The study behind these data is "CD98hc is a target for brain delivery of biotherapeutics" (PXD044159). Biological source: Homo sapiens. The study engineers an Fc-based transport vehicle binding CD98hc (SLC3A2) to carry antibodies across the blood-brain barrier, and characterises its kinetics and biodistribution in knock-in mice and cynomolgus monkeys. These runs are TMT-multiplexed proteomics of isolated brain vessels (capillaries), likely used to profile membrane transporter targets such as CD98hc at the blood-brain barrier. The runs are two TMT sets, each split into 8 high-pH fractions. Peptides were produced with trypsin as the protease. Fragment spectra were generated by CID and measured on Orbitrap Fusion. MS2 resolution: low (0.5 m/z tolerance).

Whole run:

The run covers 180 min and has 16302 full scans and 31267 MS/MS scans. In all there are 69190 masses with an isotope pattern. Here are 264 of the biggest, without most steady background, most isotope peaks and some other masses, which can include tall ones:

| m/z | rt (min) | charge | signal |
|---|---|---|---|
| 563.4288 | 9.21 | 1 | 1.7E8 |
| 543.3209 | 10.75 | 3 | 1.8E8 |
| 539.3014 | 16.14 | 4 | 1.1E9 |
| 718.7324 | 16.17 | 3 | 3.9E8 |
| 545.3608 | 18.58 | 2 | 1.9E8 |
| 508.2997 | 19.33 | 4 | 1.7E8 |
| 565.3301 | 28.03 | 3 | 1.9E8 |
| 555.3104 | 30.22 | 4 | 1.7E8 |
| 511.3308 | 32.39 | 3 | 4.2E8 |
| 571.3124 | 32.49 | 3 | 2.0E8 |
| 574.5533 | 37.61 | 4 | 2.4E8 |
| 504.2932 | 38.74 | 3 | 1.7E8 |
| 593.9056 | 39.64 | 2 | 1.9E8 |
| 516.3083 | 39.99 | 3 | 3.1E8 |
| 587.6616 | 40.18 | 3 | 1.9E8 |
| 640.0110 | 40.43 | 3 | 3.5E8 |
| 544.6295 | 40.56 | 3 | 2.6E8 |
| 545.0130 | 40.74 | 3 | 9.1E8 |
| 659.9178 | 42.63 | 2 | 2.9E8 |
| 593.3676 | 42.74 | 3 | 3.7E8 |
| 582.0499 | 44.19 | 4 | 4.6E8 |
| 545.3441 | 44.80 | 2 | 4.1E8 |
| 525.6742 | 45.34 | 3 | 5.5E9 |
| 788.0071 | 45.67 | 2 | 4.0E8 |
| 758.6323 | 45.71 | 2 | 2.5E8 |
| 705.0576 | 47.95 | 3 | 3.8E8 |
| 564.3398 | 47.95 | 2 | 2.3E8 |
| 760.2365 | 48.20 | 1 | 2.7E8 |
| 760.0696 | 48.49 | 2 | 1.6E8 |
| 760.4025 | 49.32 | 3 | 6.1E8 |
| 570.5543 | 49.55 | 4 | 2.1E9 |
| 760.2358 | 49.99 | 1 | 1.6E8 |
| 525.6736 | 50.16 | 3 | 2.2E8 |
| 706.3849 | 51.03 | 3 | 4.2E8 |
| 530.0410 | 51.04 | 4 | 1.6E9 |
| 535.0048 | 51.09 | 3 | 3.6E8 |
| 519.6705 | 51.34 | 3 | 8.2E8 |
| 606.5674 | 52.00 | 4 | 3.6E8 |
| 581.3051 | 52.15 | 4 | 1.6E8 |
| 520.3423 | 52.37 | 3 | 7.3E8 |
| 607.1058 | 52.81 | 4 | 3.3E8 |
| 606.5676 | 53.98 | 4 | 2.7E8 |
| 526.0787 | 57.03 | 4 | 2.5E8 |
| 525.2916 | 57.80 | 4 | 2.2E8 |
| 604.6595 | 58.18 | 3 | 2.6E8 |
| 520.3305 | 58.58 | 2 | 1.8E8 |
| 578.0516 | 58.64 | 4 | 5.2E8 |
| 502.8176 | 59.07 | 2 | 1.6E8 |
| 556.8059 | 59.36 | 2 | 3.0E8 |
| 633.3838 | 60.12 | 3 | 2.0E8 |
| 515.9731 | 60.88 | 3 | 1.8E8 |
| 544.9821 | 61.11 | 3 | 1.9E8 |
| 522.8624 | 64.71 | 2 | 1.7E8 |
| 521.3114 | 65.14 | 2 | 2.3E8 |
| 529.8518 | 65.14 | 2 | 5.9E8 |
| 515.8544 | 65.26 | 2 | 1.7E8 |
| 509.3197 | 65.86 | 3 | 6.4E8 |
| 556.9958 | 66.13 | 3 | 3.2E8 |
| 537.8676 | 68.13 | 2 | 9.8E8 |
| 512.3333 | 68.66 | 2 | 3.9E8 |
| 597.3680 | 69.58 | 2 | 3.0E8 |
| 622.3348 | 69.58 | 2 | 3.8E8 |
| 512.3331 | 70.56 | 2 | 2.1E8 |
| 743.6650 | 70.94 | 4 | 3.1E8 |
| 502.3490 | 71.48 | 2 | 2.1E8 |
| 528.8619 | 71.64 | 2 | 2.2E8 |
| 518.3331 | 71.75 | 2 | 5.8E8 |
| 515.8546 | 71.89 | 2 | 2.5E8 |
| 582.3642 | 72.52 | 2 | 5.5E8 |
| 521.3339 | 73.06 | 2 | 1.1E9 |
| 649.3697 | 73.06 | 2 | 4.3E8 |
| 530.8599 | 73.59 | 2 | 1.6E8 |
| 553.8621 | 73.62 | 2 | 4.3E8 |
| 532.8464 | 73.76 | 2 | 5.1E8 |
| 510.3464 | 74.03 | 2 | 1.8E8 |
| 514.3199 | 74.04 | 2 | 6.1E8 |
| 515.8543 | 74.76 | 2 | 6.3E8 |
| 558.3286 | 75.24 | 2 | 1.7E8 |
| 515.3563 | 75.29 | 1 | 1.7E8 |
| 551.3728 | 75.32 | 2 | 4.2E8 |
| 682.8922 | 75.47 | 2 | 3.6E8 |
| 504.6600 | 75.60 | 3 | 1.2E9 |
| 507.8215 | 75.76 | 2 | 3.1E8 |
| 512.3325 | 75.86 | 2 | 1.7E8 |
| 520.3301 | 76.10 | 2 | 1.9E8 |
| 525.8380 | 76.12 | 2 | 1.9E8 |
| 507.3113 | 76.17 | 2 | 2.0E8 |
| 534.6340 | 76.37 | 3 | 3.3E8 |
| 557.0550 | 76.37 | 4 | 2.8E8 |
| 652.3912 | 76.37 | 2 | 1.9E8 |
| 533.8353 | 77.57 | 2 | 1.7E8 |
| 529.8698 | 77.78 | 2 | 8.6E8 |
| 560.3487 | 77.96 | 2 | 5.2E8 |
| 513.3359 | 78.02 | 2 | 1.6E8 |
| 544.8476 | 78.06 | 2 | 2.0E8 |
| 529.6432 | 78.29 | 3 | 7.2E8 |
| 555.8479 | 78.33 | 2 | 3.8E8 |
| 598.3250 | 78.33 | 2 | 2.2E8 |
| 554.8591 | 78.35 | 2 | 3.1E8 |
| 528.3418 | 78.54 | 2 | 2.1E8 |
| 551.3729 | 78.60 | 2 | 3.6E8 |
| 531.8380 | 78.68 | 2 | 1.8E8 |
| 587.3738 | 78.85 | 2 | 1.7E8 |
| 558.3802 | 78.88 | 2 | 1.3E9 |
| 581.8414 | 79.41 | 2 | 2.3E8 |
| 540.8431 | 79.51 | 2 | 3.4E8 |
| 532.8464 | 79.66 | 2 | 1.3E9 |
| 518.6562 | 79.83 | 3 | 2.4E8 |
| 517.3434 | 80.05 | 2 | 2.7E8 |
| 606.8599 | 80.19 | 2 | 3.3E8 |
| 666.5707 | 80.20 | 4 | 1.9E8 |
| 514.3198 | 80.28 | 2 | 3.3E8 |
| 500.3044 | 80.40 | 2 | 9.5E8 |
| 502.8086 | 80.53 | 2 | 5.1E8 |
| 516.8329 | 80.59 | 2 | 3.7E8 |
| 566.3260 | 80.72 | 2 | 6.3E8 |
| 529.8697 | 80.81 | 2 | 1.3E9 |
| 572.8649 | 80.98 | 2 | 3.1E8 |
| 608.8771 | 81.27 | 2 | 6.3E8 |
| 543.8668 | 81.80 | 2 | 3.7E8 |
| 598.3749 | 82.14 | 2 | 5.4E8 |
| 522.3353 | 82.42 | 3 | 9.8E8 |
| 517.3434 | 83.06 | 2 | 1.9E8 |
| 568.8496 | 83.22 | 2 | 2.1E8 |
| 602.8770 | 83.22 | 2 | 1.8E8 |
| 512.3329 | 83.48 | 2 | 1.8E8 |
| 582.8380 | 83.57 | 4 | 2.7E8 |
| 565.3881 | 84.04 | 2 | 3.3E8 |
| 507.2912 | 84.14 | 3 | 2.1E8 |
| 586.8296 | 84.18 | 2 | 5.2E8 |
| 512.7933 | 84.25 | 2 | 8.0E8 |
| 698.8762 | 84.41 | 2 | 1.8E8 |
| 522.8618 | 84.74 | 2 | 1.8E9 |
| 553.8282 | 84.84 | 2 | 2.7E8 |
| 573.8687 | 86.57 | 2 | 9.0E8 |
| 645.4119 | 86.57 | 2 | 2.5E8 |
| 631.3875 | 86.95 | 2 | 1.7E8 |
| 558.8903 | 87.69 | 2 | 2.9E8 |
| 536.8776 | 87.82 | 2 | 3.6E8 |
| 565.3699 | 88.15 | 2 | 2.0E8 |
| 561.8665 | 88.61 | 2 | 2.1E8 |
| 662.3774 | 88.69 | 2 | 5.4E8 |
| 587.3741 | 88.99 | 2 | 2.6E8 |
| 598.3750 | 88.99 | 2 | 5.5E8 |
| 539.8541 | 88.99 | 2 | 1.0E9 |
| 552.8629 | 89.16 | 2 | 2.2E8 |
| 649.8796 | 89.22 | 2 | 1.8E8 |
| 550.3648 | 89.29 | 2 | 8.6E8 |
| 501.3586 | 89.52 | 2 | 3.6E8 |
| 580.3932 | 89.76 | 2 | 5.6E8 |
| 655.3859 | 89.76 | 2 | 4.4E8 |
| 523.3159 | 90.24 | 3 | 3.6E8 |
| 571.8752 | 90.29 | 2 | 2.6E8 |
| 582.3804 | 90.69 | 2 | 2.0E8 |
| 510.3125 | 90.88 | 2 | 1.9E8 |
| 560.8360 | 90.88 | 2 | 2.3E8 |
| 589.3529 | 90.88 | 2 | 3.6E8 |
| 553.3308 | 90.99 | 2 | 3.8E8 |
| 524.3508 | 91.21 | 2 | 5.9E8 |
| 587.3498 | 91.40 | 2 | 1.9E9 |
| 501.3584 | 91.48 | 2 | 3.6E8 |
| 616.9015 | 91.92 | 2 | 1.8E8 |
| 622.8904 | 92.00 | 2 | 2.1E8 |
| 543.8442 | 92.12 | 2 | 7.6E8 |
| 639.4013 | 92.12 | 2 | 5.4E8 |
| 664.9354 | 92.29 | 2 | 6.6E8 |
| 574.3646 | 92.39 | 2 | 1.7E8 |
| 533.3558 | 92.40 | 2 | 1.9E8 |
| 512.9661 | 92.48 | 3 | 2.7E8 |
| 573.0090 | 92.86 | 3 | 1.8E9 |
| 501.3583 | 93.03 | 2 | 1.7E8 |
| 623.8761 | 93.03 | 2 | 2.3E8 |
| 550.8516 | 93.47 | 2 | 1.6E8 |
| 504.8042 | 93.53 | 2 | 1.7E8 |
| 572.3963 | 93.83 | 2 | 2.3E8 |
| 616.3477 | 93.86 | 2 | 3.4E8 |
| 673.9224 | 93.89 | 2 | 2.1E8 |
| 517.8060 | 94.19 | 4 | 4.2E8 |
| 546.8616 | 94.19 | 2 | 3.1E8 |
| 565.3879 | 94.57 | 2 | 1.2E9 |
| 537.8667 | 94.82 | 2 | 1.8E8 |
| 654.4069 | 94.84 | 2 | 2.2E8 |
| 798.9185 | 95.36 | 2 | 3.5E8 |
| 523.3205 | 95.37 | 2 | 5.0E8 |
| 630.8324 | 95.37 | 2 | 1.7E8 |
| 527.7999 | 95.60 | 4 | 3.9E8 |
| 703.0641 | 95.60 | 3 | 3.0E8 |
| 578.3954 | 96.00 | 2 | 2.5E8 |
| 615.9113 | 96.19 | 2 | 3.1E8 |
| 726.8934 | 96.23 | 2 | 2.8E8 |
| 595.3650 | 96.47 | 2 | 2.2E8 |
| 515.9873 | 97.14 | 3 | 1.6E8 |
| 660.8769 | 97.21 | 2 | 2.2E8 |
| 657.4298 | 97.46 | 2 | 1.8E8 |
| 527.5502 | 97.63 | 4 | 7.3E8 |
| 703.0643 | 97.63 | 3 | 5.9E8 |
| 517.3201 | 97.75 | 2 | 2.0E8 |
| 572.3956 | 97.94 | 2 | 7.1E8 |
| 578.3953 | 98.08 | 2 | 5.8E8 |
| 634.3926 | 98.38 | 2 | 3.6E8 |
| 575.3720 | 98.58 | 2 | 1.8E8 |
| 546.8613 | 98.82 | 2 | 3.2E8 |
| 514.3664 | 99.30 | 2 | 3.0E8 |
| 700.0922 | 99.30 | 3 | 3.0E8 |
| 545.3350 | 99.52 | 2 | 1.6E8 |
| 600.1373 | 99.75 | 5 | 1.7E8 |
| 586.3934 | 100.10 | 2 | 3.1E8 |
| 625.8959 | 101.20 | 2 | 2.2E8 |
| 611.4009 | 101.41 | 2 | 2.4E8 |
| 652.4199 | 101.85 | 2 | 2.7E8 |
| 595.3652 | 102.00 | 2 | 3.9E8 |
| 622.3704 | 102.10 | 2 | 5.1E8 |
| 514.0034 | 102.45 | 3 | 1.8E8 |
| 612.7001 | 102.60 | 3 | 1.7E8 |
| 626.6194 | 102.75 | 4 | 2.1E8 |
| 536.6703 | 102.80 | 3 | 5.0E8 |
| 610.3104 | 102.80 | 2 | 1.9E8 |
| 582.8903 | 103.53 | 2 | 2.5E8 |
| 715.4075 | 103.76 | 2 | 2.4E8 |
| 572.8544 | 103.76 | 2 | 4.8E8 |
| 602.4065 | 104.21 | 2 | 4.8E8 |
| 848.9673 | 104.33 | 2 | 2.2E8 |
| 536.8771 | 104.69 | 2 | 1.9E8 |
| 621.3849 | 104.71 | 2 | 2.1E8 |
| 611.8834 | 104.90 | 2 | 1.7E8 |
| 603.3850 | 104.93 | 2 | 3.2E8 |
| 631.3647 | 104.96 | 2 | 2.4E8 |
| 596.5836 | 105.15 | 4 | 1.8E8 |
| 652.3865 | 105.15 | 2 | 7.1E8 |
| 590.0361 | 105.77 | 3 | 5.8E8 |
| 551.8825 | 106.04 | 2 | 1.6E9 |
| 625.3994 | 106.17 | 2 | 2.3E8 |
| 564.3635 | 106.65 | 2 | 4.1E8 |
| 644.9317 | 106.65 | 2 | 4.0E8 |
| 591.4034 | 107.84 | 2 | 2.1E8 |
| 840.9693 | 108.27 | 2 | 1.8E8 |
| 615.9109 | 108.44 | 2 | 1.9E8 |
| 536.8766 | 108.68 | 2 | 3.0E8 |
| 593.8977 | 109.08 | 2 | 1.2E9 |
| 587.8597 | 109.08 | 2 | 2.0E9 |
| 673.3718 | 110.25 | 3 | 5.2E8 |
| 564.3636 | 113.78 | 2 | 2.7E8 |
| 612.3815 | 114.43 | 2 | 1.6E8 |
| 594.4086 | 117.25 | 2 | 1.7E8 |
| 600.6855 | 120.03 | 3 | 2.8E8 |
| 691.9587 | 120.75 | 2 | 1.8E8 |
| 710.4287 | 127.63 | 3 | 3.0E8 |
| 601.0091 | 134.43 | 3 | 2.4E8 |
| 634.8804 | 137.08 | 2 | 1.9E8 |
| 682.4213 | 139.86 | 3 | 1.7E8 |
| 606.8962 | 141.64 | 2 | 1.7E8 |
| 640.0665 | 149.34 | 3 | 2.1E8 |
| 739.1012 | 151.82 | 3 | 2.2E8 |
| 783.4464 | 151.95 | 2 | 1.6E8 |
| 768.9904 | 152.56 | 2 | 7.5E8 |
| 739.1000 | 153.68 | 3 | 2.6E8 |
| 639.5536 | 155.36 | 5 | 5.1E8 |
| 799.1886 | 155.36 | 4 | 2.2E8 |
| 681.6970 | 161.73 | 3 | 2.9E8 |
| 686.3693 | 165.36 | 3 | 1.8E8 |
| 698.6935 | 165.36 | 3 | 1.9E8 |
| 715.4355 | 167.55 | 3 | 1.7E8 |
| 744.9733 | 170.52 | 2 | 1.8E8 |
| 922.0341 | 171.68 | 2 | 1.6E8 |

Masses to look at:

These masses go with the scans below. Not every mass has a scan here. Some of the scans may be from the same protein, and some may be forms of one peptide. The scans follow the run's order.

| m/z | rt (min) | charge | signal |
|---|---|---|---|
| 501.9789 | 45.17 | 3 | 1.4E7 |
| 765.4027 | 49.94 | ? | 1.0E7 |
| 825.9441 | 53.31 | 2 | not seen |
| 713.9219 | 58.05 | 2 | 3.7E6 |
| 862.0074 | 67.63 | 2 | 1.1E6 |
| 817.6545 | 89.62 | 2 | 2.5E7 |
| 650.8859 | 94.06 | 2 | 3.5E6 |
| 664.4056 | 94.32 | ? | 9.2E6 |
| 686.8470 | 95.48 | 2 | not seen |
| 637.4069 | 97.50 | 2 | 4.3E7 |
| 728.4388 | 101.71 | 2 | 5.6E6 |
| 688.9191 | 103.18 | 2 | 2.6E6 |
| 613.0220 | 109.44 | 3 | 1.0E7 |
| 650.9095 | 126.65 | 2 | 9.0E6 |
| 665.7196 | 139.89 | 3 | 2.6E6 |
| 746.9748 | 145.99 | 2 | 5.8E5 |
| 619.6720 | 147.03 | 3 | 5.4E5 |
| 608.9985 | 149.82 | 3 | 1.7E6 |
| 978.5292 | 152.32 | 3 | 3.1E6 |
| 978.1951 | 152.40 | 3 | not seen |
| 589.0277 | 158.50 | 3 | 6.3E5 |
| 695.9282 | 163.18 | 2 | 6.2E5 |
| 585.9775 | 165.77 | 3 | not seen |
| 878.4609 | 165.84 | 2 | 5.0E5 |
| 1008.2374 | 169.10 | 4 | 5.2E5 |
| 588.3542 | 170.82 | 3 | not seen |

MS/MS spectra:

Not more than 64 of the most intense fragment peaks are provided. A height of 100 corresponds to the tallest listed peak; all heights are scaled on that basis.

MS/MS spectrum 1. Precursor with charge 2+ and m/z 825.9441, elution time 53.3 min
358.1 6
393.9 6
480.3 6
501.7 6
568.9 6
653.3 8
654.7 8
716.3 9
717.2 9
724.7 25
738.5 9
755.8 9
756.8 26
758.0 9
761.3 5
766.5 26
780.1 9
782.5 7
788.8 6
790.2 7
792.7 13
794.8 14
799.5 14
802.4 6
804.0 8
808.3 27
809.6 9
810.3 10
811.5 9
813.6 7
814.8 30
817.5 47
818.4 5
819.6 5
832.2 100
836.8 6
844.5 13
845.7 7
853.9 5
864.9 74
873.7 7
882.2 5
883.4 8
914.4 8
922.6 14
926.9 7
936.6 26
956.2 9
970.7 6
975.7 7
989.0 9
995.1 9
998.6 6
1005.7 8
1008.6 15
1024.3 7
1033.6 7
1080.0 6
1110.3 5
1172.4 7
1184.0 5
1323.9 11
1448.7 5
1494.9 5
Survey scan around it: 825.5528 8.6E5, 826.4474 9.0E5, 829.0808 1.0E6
Fragment annotation: -
Best candidate: not identified

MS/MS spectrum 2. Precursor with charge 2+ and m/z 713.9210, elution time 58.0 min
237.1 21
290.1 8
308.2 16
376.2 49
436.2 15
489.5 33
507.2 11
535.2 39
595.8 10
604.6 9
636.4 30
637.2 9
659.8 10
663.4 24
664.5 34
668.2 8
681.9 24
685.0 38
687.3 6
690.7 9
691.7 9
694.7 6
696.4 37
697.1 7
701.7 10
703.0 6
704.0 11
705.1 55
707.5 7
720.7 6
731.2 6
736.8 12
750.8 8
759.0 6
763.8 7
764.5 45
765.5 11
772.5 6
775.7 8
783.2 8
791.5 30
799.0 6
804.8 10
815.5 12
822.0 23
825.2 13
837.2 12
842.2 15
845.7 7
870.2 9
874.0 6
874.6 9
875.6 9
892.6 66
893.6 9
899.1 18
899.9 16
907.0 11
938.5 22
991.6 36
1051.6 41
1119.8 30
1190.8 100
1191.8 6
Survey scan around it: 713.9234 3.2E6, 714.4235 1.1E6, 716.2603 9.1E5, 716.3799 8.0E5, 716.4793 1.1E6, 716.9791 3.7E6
Fragment annotation: y1 +K[+229.1629] 376.2; y2 +L 489.5; y3 +F 636.4; y4 +Q 764.5; y5 +Q 892.6; y6 +V 991.6; y7 +Q 1119.8; y8 +A 1190.8; y8^2 595.8; y9^2 +H 664.5; b2 +VH 237.1; b3 +A 308.2; b4 +Q 436.2; b5 +V 535.2; b6 +Q 663.4; b7 +Q 791.5; b8 +F 938.5; b9 +L 1051.6; b3-H2O 290.1; prec-H2O^2 705.1; y4 13C 765.5; y5 13C 893.6; y8 13C 1191.8
Best candidate: VHAQVQQFLK[+229.1629] (firm, 99%)
From: WASH complex subunit 5 (WASHC5, Q12768)

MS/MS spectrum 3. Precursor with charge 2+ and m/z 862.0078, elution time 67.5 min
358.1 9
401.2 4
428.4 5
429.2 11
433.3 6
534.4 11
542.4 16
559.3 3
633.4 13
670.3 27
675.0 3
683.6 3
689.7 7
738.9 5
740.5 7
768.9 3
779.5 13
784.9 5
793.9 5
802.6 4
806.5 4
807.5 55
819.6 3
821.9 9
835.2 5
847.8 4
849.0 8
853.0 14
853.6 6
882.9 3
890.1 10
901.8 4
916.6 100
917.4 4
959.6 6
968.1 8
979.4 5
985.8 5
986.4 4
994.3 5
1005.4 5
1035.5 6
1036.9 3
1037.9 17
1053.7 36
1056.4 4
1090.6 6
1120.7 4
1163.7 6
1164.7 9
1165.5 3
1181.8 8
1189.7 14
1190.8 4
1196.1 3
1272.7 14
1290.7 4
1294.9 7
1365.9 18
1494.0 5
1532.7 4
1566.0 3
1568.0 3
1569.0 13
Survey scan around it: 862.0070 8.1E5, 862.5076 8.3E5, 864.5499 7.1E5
Fragment annotation: y2 +GK[+229.1629] 433.3; y3 +T 534.4; y4 +V 633.4; y5 +W 819.6; y6 +P 916.6; y7 +H 1053.7; y8 +Q 1181.8; y9 +L 1294.9; y10 +A 1365.9; y10^2 683.6; b1 +[+229.1629]-Q 358.1; b2 +A 429.2; b3 +L 542.4; b4 +Q 670.3; b5 +H 807.5; b7 +PW 1090.6; b8 +V 1189.7; b9 +T 1290.7; y5-NH3 802.6; y7-H2O 1035.5; y8-H2O 1163.7; y8-NH3 1164.7; b9-H2O 1272.7; a5 779.5; prec-H2O^2 853.0; b8 13C 1190.8
Best candidate: [+229.1629]-QALQHPWVTGK[+229.1629] (firm, 99%)
From: Calcium/calmodulin-dependent protein kinase type IV (CAMK4, Q16566)

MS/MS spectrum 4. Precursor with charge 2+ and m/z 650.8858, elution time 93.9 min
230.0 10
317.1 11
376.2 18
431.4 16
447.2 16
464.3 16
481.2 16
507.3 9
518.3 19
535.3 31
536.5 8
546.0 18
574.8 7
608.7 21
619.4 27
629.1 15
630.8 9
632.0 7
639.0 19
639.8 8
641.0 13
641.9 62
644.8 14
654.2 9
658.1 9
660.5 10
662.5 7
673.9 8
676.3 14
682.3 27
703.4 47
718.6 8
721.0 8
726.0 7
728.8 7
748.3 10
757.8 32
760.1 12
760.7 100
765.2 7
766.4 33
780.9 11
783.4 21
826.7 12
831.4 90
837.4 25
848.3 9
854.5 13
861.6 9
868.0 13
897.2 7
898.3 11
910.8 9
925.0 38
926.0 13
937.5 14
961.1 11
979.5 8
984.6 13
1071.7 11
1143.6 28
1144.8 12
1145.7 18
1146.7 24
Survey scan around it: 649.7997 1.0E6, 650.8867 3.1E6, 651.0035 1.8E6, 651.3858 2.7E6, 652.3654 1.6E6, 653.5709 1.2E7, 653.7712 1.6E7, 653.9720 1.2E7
Fragment annotation: y1 +K[+229.1629] 376.2; y2 +A 447.2; y3 +A 518.3; y4 +T 619.4; y5 +F 766.4; y6 +A 837.4; y7 +F 984.6; b1 +[+229.1629]-S 317.1; b2 +F 464.3; b3 +A 535.3; b4 +F 682.3; b5 +T 783.4; b6 +A 854.5; b5-H2O 765.2; a3 507.3; prec-H2O^2 641.9; b3 13C 536.5
Best candidate: [+229.1629]-SFAFTAAK[+229.1629] (firm, 99%)
From: CBP80/20-dependent translation initiation factor (CTIF, O43310)

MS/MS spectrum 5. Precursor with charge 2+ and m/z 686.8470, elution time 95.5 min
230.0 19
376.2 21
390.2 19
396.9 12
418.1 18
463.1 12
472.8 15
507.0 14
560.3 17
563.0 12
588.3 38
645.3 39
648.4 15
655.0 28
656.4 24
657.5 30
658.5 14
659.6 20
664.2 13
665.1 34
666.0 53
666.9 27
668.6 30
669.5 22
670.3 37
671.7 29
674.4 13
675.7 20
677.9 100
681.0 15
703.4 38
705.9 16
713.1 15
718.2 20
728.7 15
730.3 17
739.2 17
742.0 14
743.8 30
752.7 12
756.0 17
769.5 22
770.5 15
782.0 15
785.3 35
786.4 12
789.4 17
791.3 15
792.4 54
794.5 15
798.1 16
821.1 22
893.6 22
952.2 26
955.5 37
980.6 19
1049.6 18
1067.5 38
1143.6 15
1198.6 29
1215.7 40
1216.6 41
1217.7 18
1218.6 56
Fragment annotation: y7 785.3; y9 +GL 955.5; b2 +[+229.1629]-GM 418.1; b4 +GL 588.3; b5 +G 645.3; b6 +F 792.4; b7 +T 893.6; b8 +S 980.6; b9 +S 1067.5; b10 +M 1198.6; b9-H2O 1049.6; a2 390.2; a4 560.3; prec-H2O^2 677.9; y7 13C 786.4
Best candidate: [+229.1629]-GMGLGFTSSMR (firm, 99%)
From: Arginine/serine-rich coiled-coil protein 2 (RSRC2, Q7L4I2)

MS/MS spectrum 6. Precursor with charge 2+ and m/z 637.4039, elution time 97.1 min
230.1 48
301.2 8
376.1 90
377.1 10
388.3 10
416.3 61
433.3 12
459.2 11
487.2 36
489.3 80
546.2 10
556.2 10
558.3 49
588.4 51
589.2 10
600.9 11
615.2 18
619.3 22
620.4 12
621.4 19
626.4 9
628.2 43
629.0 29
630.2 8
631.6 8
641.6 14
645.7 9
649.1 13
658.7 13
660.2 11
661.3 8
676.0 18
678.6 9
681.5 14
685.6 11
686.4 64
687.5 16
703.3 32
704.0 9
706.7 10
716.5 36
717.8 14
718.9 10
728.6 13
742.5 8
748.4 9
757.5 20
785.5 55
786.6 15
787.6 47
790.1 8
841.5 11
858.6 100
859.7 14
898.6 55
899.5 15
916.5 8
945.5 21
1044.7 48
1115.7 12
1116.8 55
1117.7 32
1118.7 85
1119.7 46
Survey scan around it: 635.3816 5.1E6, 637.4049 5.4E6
Fragment annotation: y1 +K[+229.1629] 376.1; y2 +I 489.3; y3 +V 588.4; y4 +Q 716.5; y5 +A 787.6; y6 +A 858.6; b1 +[+229.1629]-W 416.3; b2 +A 487.2; b3 +A 558.3; b4 +Q 686.4; b5 +V 785.5; b6 +I 898.6; a1 388.3; a2 459.2; a5 757.5; prec-H2O^2 628.2; y1 13C 377.1; y3 13C 589.2; b4 13C 687.5; b5 13C 786.6; y6 13C 859.7; b6 13C 899.5
Best candidate: [+229.1629]-WAAQVIK[+229.1629] (firm, 99%)
From: Flavin-containing monooxygenase 3 (FMO3, P31513)

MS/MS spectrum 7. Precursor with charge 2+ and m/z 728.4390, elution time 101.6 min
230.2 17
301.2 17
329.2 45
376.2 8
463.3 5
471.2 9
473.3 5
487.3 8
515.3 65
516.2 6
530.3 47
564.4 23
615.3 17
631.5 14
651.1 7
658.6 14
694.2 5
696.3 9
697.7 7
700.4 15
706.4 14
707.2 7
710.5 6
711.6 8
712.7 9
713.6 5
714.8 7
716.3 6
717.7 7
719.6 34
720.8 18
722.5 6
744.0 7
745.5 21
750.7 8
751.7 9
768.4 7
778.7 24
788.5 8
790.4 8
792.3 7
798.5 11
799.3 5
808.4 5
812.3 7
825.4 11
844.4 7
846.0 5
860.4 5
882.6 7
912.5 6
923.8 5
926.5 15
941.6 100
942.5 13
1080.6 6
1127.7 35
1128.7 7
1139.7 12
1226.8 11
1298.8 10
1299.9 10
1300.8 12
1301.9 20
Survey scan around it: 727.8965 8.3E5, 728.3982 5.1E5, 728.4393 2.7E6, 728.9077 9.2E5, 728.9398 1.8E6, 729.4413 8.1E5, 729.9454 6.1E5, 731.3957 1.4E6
Fragment annotation: y1 +K[+229.1629] 376.2; y3 +PG 530.3; y4 +T 631.5; y5 +N 745.5; y6 +V 844.4; y7 +P 941.6; y7^2 471.2; y8 +W 1127.7; y8^2 564.4; b1 +[+229.1629]-V 329.2; b2 +W 515.3; b4 +PV 711.6; b5 +N 825.4; b6 +T 926.5; b8 +PG 1080.6; b5-NH3 808.4; a1 301.2; a2 487.3; prec-H2O^2 719.6; b2 13C 516.2; y7 13C 942.5; y8 13C 1128.7
Best candidate: [+229.1629]-VWPVNTPGK[+229.1629] (firm, 99%)
From: CWF19-like protein 2 (CWF19L2, Q2TBE0)

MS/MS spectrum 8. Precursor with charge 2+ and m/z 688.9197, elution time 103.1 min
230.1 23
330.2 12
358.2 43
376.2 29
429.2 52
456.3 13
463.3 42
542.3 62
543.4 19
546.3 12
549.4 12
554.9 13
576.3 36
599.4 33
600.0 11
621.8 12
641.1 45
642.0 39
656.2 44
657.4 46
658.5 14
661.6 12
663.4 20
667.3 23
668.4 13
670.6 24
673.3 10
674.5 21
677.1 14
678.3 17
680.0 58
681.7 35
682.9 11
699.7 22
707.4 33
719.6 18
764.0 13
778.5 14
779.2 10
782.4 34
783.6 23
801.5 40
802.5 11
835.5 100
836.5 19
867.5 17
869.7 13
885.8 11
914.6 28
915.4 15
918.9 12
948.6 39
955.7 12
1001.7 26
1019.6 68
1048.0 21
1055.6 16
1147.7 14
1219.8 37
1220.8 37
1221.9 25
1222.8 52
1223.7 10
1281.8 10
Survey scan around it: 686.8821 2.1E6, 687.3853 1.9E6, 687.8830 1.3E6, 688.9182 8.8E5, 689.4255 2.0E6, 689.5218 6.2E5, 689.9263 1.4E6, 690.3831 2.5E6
Fragment annotation: y1 +K[+229.1629] 376.2; y2 +S 463.3; y3 +L 576.3; y4 +M 707.4; y5 +A 778.5; y6 +G 835.5; y7 +L 948.6; y8 +A 1019.6; b1 +[+229.1629]-Q 358.2; b2 +A 429.2; b3 +L 542.3; b4 +G 599.4; b6 +AM 801.5; b7 +L 914.6; a1 330.2; prec-H2O^2 680.0; b3 13C 543.4; b6 13C 802.5; y6 13C 836.5
Best candidate: [+229.1629]-QALGAMLSK[+229.1629] (firm, 99%)
From: Negative elongation factor C/D (NELFCD, Q8IXH7)

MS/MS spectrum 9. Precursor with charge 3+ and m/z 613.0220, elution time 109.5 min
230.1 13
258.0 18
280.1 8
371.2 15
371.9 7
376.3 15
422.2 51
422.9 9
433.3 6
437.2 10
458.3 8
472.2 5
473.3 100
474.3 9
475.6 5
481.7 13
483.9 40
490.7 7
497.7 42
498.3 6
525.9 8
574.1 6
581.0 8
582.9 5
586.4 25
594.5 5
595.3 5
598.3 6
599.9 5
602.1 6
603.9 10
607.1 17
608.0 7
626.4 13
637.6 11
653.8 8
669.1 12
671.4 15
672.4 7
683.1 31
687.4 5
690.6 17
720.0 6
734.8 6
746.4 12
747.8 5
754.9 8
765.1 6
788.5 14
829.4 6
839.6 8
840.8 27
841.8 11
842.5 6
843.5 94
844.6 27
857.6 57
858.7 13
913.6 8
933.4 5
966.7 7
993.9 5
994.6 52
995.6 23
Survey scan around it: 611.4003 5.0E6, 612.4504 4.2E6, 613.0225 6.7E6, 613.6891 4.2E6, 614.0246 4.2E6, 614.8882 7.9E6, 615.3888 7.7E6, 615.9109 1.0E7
Fragment annotation: y1 +K[+229.1629] 376.3; y2 +P 473.3; y3 +L 586.4; y4 +C[+57.0215] 746.4; y5 +P 843.5; y5^2 422.2; y6^2 +H 490.7; y10^2 754.9; b4 671.4; b5 +W 857.6; b6 +H 994.6; b6^2 497.7; b8^2 +PC[+57.0215] 626.4; b9^2 +L 683.1; prec-H2O^3 607.1; y2 13C 474.3; b4 13C 672.4; y5 13C 844.6; b5 13C 858.7; b6 13C 995.6
Best candidate: [+229.1629]-VIQTWHPC[+57.0215]LPK[+229.1629] (firm, 99%)
From: Phospholipid scramblase 1 (PLSCR1, O15162)

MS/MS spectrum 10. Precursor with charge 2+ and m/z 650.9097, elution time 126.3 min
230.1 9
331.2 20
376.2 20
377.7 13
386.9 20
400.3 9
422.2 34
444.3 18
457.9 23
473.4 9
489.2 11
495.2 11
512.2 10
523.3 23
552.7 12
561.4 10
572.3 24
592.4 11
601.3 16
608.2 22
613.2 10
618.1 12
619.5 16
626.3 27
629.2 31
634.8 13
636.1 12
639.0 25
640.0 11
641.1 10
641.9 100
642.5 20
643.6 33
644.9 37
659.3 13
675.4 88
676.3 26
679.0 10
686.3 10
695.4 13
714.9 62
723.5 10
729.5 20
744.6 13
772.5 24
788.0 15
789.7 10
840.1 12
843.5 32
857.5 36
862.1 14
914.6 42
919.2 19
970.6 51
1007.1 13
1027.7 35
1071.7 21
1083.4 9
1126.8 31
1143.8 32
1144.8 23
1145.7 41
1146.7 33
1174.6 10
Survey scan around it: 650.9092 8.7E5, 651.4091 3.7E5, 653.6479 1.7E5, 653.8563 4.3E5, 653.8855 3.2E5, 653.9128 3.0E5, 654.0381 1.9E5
Fragment annotation: y7 729.5; y8 +Q 857.5; y9 +I 970.6; b1 +[+229.1629]-T 331.2; b2 +I 444.3; b3 +Q 572.3; b4 +S 659.3; b5 +L 772.5; b6 +A 843.5; b7 +A 914.6; b8 +I 1027.7; b9 +V 1126.8; prec-H2O^2 641.9
Best candidate: [+229.1629]-TIQSLAAIVR (firm, 99%)
From: Guanine nucleotide-binding protein G(o) subunit alpha (GNAO1, P09471)

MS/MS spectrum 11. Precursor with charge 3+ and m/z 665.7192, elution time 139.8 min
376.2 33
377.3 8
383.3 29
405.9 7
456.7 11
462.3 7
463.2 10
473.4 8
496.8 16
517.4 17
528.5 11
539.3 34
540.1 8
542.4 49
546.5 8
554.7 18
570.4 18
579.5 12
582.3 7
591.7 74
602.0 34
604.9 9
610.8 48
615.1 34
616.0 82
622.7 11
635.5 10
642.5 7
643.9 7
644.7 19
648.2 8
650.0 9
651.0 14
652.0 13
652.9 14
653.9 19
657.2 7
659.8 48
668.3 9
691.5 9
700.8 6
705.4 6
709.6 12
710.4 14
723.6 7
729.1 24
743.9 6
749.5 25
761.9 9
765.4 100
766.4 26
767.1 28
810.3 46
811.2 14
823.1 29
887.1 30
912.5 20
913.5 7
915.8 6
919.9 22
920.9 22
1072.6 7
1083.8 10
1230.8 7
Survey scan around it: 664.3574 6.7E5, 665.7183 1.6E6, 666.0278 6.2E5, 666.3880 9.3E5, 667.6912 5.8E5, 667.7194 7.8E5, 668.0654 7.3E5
Fragment annotation: y1 +K[+229.1629] 376.2; y2 +Y 539.3; y3 +E 668.3; y4 +P 765.4; y4^2 383.3; y5 +F 912.5; y5^2 456.7; y6 +C[+57.0215] 1072.6; y8^2 +TI 643.9; y9^2 +L 700.8; b4 709.6; b5^2 +T 405.9; b6^2 +I 462.3; b7 +C[+57.0215] 1083.8; b7^2 542.4; b8 +F 1230.8; b8^2 616.0; b10^2 +PE 729.1; b11^2 +Y 810.3; b4-H2O or y9-H2O^2 691.5; prec-H2O^3 659.8; y1 13C 377.3; y4 13C 766.4; y5 13C 913.5
Best candidate: [+229.1629]-RIPLTIC[+57.0215]FPEYK[+229.1629] (firm, 99%)
From: Guanine nucleotide-binding protein G(z) subunit alpha (GNAZ, P19086)

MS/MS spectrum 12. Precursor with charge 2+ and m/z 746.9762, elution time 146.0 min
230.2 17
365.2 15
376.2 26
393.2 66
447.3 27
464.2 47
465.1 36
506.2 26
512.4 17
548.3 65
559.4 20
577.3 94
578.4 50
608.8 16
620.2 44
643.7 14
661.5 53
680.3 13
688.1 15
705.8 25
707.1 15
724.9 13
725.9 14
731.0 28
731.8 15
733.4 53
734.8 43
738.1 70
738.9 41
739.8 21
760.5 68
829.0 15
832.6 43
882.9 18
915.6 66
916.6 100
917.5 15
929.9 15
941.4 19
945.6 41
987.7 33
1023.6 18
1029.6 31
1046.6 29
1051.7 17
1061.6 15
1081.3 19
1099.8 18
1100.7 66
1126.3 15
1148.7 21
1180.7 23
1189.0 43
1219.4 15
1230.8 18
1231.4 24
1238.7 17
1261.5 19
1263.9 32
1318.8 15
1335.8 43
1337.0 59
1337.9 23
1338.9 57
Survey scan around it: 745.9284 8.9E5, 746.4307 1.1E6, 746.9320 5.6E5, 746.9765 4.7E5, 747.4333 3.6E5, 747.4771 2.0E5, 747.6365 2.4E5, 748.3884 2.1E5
Fragment annotation: y1 +K[+229.1629] 376.2; y2 +A 447.3; y3 +T 548.3; y4 +L 661.5; y5 +V 760.5; y7 +NI 987.7; y8 +L 1100.7; b1 +[+229.1629]-Y 393.2; b2 +L 506.2; b3 +N 620.2; b4 +I 733.4; b5 +V 832.6; b6 +L 945.6; b7 +T 1046.6; b7-NH3 1029.6; b8-H2O 1099.8; a1 365.2; prec-H2O^2 738.1
Best candidate: [+229.1629]-YLNIVLTAK[+229.1629] (firm, 99%)
From: Conserved oligomeric Golgi complex subunit 1 (COG1, Q8WTW3)

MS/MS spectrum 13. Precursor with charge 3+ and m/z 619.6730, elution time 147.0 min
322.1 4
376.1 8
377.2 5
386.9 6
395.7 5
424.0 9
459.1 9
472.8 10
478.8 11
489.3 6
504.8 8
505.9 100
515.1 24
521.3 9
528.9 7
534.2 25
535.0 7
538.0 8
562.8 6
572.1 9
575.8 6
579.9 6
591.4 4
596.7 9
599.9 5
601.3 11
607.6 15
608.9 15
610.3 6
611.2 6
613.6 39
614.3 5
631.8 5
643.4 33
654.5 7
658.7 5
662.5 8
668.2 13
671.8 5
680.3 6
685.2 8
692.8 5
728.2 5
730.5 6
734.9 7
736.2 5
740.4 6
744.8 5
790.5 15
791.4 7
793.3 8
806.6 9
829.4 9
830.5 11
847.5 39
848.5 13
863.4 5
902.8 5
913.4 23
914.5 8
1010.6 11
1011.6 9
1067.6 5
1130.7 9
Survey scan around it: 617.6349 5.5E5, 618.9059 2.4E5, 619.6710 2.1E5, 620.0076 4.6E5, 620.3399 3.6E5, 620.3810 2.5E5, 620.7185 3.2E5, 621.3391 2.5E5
Fragment annotation: y2 +FR 322.1; y3 +H 459.1; y4 +I 572.1; y5 +I 685.2; y7 +PM 913.4; y8 +P 1010.6; y8^2 505.9; y9 +G 1067.6; y9^2 534.2; y10^2 +F 607.6; y11^2 +Q 671.8; b3 +[+229.1629]-GID 515.1; b5 +QF 790.5; b6 +G 847.5; b7^2 +P 472.8; b8^2 +P 521.3; b6-H2O 829.4; b4 or b10^2 643.4; prec-H2O^3 613.6; b5 13C 791.4; b6 13C 848.5; y7 13C 914.5
Best candidate: [+229.1629]-GIDQFGPPMIIHFR (firm, 99%)
From: FERM domain-containing protein 6 (FRMD6, Q96NE9)

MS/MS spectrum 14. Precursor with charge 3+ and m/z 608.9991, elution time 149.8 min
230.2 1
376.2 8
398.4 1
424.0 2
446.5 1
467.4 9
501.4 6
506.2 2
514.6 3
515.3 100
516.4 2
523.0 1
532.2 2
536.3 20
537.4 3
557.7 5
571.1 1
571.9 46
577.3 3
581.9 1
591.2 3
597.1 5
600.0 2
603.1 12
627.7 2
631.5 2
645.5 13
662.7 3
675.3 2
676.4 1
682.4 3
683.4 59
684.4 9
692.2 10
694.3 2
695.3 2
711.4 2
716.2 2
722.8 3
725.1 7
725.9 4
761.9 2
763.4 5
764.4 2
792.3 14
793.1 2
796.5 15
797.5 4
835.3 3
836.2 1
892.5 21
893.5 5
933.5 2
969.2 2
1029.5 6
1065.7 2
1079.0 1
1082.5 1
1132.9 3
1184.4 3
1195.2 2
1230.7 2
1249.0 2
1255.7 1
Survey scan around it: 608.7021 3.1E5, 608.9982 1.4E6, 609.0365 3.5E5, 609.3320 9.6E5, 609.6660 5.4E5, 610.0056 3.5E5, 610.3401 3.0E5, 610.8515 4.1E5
Fragment annotation: y1 +K[+229.1629] 376.2; y2 +C[+57.0215] 536.3; y3 +F 683.4; y4 +I 796.5; y5 +H 933.5; y5^2 467.4; b3 +[+229.1629]-LYA 577.3; b4 +W 763.4; b5 +E 892.5; b6 +H 1029.5; b6^2 515.3; b7^2 +I 571.9; b8^2 +F 645.5; prec-H2O^3 603.1; y2 13C 537.4; y3 13C 684.4; b4 13C 764.4; y4 13C 797.5; b5 13C 893.5
Best candidate: [+229.1629]-LYAWEHIFC[+57.0215]K[+229.1629] (firm, 99%)
From: ATP-binding cassette sub-family C member 9 (ABCC9, O60706)

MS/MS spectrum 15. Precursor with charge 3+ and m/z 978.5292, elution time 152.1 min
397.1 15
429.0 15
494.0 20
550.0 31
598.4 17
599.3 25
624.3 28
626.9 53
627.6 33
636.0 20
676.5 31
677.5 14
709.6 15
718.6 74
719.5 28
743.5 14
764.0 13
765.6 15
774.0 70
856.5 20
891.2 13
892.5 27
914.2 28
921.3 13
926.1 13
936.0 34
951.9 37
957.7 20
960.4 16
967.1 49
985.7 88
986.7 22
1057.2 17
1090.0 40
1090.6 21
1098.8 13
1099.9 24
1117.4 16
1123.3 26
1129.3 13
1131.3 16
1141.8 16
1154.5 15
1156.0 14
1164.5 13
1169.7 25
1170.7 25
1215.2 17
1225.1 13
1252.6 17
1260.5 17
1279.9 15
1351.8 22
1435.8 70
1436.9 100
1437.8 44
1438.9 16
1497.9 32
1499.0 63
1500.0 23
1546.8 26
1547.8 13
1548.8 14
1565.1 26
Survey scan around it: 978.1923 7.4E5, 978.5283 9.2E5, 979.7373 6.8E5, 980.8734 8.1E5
Fragment annotation: y3 +FTK[+229.1629] 624.3; y5 +HM 892.5; y10 1435.8; y10^2 718.6; b5 743.5; b6 +I 856.5; b7 +E 985.7; b8 +L 1098.8; b8^2 550.0; b9 +A 1169.7; b12 +TVQ 1497.9; b18^2 1090.0; b10-H2O 1252.6; b11-H2O^2 676.5; b7 13C 986.7
Best candidate: [+229.1629]-LNATNIELATVQPGQNFHMFTK[+229.1629] picked at isotope +1 (fair, 70%); or [+229.1629]-LNATNIELATVQPGQN[+0.9840]FHMFTK[+229.1629] (speculative, 5%); or [+229.1629]-LNATNIELATVQ[+0.9840]PGQNFHMFTK[+229.1629] (speculative, 5%)
From: Proteasome subunit alpha type-5 (PSMA5, P28066)

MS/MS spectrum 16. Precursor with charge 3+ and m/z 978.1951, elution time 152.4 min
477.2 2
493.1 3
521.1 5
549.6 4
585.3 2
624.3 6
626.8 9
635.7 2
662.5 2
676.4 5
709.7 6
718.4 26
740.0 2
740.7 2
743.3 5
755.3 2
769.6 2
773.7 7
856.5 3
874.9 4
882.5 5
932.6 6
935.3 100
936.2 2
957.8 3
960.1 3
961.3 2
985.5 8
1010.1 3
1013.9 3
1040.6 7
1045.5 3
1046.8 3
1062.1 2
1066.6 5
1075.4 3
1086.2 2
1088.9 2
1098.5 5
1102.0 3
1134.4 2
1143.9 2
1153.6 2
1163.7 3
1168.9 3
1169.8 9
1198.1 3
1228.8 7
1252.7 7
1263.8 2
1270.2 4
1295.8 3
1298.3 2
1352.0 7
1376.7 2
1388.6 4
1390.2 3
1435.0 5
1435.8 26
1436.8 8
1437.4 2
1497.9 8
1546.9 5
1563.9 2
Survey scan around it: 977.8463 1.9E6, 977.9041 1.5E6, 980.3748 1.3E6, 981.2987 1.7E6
Fragment annotation: y2 +TK[+229.1629] 477.2; y3 +F 624.3; y4 +M 755.3; y7 +NFH 1153.6; y10 +PGQ 1435.8; y10^2 718.4; y11 +Q 1563.9; y13^2 +TV 882.5; y21^2 1295.8; b5 743.3; b6 +I 856.5; b7 +E 985.5; b8 +L 1098.5; b9 +A 1169.8; b12 +TVQ 1497.9; b20^2 1228.8; b10-H2O 1252.7; b10-H2O^2 626.8; y10 13C 1436.8
Best candidate: [+229.1629]-LNATNIELATVQPGQNFHMFTK[+229.1629] (firm, 99%)
From: Proteasome subunit alpha type-5 (PSMA5, P28066)

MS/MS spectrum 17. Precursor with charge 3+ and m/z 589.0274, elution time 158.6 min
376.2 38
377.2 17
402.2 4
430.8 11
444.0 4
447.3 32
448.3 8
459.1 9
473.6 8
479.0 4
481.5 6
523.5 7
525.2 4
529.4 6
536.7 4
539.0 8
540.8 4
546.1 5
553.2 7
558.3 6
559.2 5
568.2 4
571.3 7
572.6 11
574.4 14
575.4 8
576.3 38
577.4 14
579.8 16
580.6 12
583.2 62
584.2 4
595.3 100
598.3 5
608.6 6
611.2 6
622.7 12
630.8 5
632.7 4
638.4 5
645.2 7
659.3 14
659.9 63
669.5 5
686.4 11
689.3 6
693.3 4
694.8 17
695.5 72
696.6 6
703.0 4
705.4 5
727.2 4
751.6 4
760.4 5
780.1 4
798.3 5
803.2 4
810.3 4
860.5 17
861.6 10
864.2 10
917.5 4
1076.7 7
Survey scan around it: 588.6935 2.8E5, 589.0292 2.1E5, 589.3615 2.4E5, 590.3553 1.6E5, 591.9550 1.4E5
Fragment annotation: y1 +K[+229.1629] 376.2; y3 +LS 576.3; y4 +L 689.3; y5^2 +N 402.2; y9^2 638.4; y10^2 +L 694.8; b7 1076.7; b8^2 +L 595.3; b10^2 +LS 695.5; prec-H2O^3 583.2; y3 13C 577.4
Best candidate: [+229.1629]-FLQ[+0.9840]PFVNLLSK[+229.1629] (tentative, 40%); or [+229.1629]-FLQPFVN[+0.9840]LLSK[+229.1629] (tentative, 40%)
The doubt is over which residue is modified.
From: ATP-binding cassette sub-family C member 9 (ABCC9, O60706) (or a close relative), if the peptide is right

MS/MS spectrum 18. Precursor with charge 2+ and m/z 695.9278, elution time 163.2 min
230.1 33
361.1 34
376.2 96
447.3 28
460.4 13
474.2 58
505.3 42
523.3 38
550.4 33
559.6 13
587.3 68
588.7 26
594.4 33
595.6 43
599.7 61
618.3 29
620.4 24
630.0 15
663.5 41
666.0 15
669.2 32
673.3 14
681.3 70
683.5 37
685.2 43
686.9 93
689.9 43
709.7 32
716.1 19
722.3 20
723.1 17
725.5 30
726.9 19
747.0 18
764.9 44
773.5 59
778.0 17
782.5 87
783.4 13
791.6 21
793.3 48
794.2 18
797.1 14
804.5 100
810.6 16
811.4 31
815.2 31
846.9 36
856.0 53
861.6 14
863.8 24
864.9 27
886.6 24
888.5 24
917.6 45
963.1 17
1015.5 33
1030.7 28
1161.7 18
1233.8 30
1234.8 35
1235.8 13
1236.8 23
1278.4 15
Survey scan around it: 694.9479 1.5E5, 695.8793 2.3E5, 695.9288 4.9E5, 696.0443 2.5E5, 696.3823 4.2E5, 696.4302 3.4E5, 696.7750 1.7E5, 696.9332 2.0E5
Fragment annotation: y1 +K[+229.1629] 376.2; y2 +E 505.3; y3 +L 618.3; y4 +W 804.5; y5 +I 917.6; y6 +I 1030.7; b1 +[+229.1629]-M 361.1; b2 +I 474.2; b3 +I 587.3; b4 +W 773.5; b5 +L 886.6; b6 +E 1015.5; prec-H2O^2 686.9
Best candidate: [+229.1629]-MIIWLEK[+229.1629] (firm, 99%)
From: Transmembrane protein 245 (TMEM245, Q9H330)

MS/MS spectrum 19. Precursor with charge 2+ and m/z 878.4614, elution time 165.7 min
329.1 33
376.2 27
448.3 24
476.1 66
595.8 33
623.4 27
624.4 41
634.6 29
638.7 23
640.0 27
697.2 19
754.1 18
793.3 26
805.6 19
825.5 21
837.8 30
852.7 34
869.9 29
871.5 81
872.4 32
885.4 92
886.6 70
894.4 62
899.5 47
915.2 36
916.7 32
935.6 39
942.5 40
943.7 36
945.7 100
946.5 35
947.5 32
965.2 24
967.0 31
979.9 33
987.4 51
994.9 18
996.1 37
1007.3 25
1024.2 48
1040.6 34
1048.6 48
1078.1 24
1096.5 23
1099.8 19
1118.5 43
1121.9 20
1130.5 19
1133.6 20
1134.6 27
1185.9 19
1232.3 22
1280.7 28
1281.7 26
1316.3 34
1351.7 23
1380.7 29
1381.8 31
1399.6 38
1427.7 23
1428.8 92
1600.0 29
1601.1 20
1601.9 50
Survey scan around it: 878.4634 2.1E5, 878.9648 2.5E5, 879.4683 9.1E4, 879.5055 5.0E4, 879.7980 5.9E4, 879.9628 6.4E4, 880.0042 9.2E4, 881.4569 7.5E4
Fragment annotation: y1 +K[+229.1629] 376.2; y5 871.5; y7 +FD 1133.6; y8 +F 1280.7; y9 +F 1427.7; b1 +[+229.1629]-V 329.1; b2 +F 476.1; b3 +F 623.4; b5 +FD 885.4; b9 1380.7; a2 448.3; y5 13C 872.4; y8 13C 1281.7; b9 13C 1381.8
Best candidate: [+229.1629]-VFFFDSYNMK[+229.1629] (good, 95%)
From: Adhesion G protein-coupled receptor L4 (ADGRL4, Q9HBW9)

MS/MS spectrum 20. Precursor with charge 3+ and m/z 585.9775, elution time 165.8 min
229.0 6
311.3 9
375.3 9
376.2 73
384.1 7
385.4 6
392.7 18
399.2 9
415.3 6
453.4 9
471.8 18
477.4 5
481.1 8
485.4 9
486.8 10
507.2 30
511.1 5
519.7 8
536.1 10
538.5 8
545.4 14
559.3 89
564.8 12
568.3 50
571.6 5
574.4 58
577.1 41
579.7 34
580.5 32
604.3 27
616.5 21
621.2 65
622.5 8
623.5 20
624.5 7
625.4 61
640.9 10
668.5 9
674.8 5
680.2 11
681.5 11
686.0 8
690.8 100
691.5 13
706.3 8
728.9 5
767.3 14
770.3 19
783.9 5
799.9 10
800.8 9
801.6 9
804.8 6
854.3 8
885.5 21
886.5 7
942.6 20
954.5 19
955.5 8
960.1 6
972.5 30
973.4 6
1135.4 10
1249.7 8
Same neutral mass as scan 19, at another charge and at about the same time. Shared peaks include scan 19's b3, b5 and y1.
Fragment annotation: y1 +K[+229.1629] 376.2; y2 +M 507.2; y3 +N 621.2; y3^2 311.3; y4^2 +Y 392.7; y8^2 640.9; b3 +[+229.1629]-VFF 623.5; b4 +F 770.3; b5 +D 885.5; b6 +S 972.5; b6^2 486.8; b7 +Y 1135.4; b7^2 568.3; b8 +N 1249.7; b8^2 625.4; b9^2 +M 690.8; y3-NH3 604.3; y4-NH3 767.3; b6-H2O 954.5; b7-H2O^2 559.3; b8-H2O^2 616.5; b3 13C 624.5; b5 13C 886.5; b6-H2O 13C 955.5; b6 13C 973.4
Best candidate: [+229.1629]-VFFFDSYNMK[+229.1629] (firm, 99%)
From: Adhesion G protein-coupled receptor L4 (ADGRL4, Q9HBW9)

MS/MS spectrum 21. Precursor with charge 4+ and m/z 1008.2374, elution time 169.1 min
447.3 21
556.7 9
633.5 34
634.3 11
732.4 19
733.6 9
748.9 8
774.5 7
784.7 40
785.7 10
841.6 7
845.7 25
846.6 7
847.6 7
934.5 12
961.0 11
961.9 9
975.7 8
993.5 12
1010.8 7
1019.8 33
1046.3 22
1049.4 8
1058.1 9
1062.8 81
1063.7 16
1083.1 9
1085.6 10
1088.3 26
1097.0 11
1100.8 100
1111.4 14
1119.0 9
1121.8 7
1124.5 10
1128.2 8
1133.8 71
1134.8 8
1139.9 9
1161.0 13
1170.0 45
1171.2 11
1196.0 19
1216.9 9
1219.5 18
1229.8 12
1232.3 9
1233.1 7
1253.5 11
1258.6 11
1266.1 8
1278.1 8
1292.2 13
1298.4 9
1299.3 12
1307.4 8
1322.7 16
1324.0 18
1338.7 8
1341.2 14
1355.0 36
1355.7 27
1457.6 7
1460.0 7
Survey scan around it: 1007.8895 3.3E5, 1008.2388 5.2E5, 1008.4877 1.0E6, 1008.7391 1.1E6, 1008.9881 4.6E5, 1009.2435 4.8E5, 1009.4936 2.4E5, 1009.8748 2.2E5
Fragment annotation: y2 +AK[+229.1629] 447.3; y3 +W 633.5; y4 +V 732.4; y5 +L 845.7; y9 1322.7; y17^2 1232.3; y27^3 1229.8; b9 1355.7; b11^2 +PD 784.7; b12^2 +N 841.6; b13^2 +W 934.5; b15^2 +FC[+57.0215] 1088.3; b16^2 +Y 1170.0; b18^2 +PC[+57.0215] 1298.4; b19^2 +I 1355.0; b21^2 +PN 1460.0; b22^3 +H 1019.8; b23^3 +E 1062.8; y7 or b7-NH3 1111.4; y3 13C 634.3; y5 13C 846.6
Best candidate: [+229.1629]-NC[+57.0215]FYLSNARPDNWFC[+57.0215]YPC[+57.0215]IPNHELVWAK[+229.1629] (firm, 99%)
From: Zinc finger MYND domain-containing protein 11 (ZMYND11, Q15326)

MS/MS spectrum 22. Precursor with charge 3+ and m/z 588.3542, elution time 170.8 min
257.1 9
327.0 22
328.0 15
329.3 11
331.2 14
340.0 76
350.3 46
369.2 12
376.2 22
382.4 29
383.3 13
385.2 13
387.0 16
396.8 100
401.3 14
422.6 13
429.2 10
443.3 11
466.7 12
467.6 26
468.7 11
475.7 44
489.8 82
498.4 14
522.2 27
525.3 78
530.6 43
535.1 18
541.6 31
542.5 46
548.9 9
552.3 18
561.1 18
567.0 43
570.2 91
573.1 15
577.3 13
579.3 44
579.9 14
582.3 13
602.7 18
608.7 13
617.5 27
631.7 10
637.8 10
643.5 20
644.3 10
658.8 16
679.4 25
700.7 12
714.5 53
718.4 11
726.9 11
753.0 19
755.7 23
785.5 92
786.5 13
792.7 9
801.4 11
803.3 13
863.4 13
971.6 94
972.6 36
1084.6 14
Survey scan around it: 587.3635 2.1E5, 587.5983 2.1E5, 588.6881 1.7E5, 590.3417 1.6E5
Fragment annotation: y3 +IIR 401.3; y4 +E 530.6; y5 +I 643.5; y6 +A 714.5; y7 +A 785.5; y8 +W 971.6; y9 +L 1084.6; b3 +[+229.1629]-AIQ 542.5; b4 +H 679.4; b5 +L 792.7; b5^2 396.8; b6^2 +W 489.8; b7^2 +A 525.3; b8^2 +A 561.1; b9^2 +I 617.5; y5 13C 644.3; y7 13C 786.5; y8 13C 972.6
Best candidate: [+229.1629]-AIQHLWAAIEIIR (firm, 99%)
From: Zinc finger MYND domain-containing protein 11 (ZMYND11, Q15326)

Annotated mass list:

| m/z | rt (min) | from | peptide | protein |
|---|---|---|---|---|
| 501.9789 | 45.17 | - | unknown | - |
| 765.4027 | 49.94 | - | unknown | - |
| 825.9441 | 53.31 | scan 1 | unknown | - |
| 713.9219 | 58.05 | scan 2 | VHAQVQQFLK[+229.1629] | WASHC5 |
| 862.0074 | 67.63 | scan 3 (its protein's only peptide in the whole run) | [+229.1629]-QALQHPWVTGK[+229.1629] | CAMK4 (rests on one peptide) |
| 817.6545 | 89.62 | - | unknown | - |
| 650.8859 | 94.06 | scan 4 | [+229.1629]-SFAFTAAK[+229.1629] | CTIF |
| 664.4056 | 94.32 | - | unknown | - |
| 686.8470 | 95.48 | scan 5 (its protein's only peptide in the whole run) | [+229.1629]-GMGLGFTSSMR | RSRC2 (rests on one peptide) |
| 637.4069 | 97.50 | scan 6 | [+229.1629]-WAAQVIK[+229.1629] | FMO3 |
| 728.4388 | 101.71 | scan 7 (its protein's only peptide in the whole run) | [+229.1629]-VWPVNTPGK[+229.1629] | CWF19L2 (rests on one peptide) |
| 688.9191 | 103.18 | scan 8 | [+229.1629]-QALGAMLSK[+229.1629] | NELFCD |
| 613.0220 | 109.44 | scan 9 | [+229.1629]-VIQTWHPC[+57.0215]LPK[+229.1629] | PLSCR1 |
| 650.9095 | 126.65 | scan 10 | [+229.1629]-TIQSLAAIVR | GNAO1 |
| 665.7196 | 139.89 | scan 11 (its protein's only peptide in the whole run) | [+229.1629]-RIPLTIC[+57.0215]FPEYK[+229.1629] | GNAZ (rests on one peptide) |
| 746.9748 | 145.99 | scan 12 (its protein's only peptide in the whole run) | [+229.1629]-YLNIVLTAK[+229.1629] | COG1 (rests on one peptide) |
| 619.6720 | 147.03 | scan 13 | [+229.1629]-GIDQFGPPMIIHFR | FRMD6 |
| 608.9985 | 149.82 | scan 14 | [+229.1629]-LYAWEHIFC[+57.0215]K[+229.1629] | ABCC9 |
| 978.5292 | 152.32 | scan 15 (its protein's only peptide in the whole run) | [+229.1629]-LNATNIELATVQPGQNFHMFTK[+229.1629] picked at isotope +1 (modification uncertain) | PSMA5 (rests on one peptide) |
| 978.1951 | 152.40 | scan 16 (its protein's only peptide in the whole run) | [+229.1629]-LNATNIELATVQPGQNFHMFTK[+229.1629] | PSMA5 (rests on one peptide) |
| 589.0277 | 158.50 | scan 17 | [+229.1629]-FLQ[+0.9840]PFVNLLSK[+229.1629] (only a guess) | ABCC9 (or a close relative), if the peptide is right |
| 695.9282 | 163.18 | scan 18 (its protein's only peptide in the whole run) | [+229.1629]-MIIWLEK[+229.1629] | TMEM245 (rests on one peptide) |
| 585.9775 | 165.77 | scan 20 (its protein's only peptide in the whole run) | [+229.1629]-VFFFDSYNMK[+229.1629] | ADGRL4 (rests on one peptide) |
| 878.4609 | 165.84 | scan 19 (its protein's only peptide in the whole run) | [+229.1629]-VFFFDSYNMK[+229.1629] | ADGRL4 (rests on one peptide) |
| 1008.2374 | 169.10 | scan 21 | [+229.1629]-NC[+57.0215]FYLSNARPDNWFC[+57.0215]YPC[+57.0215]IPNHELVWAK[+229.1629] | ZMYND11 |
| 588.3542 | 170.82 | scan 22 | [+229.1629]-AIQHLWAAIEIIR | ZMYND11 |

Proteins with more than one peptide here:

- Scans 21 and 22: 2 peptides of Zinc finger MYND domain-containing protein 11 (ZMYND11, Q15326). These scans cover residues 14-26 and 260-287 of its 602 residues.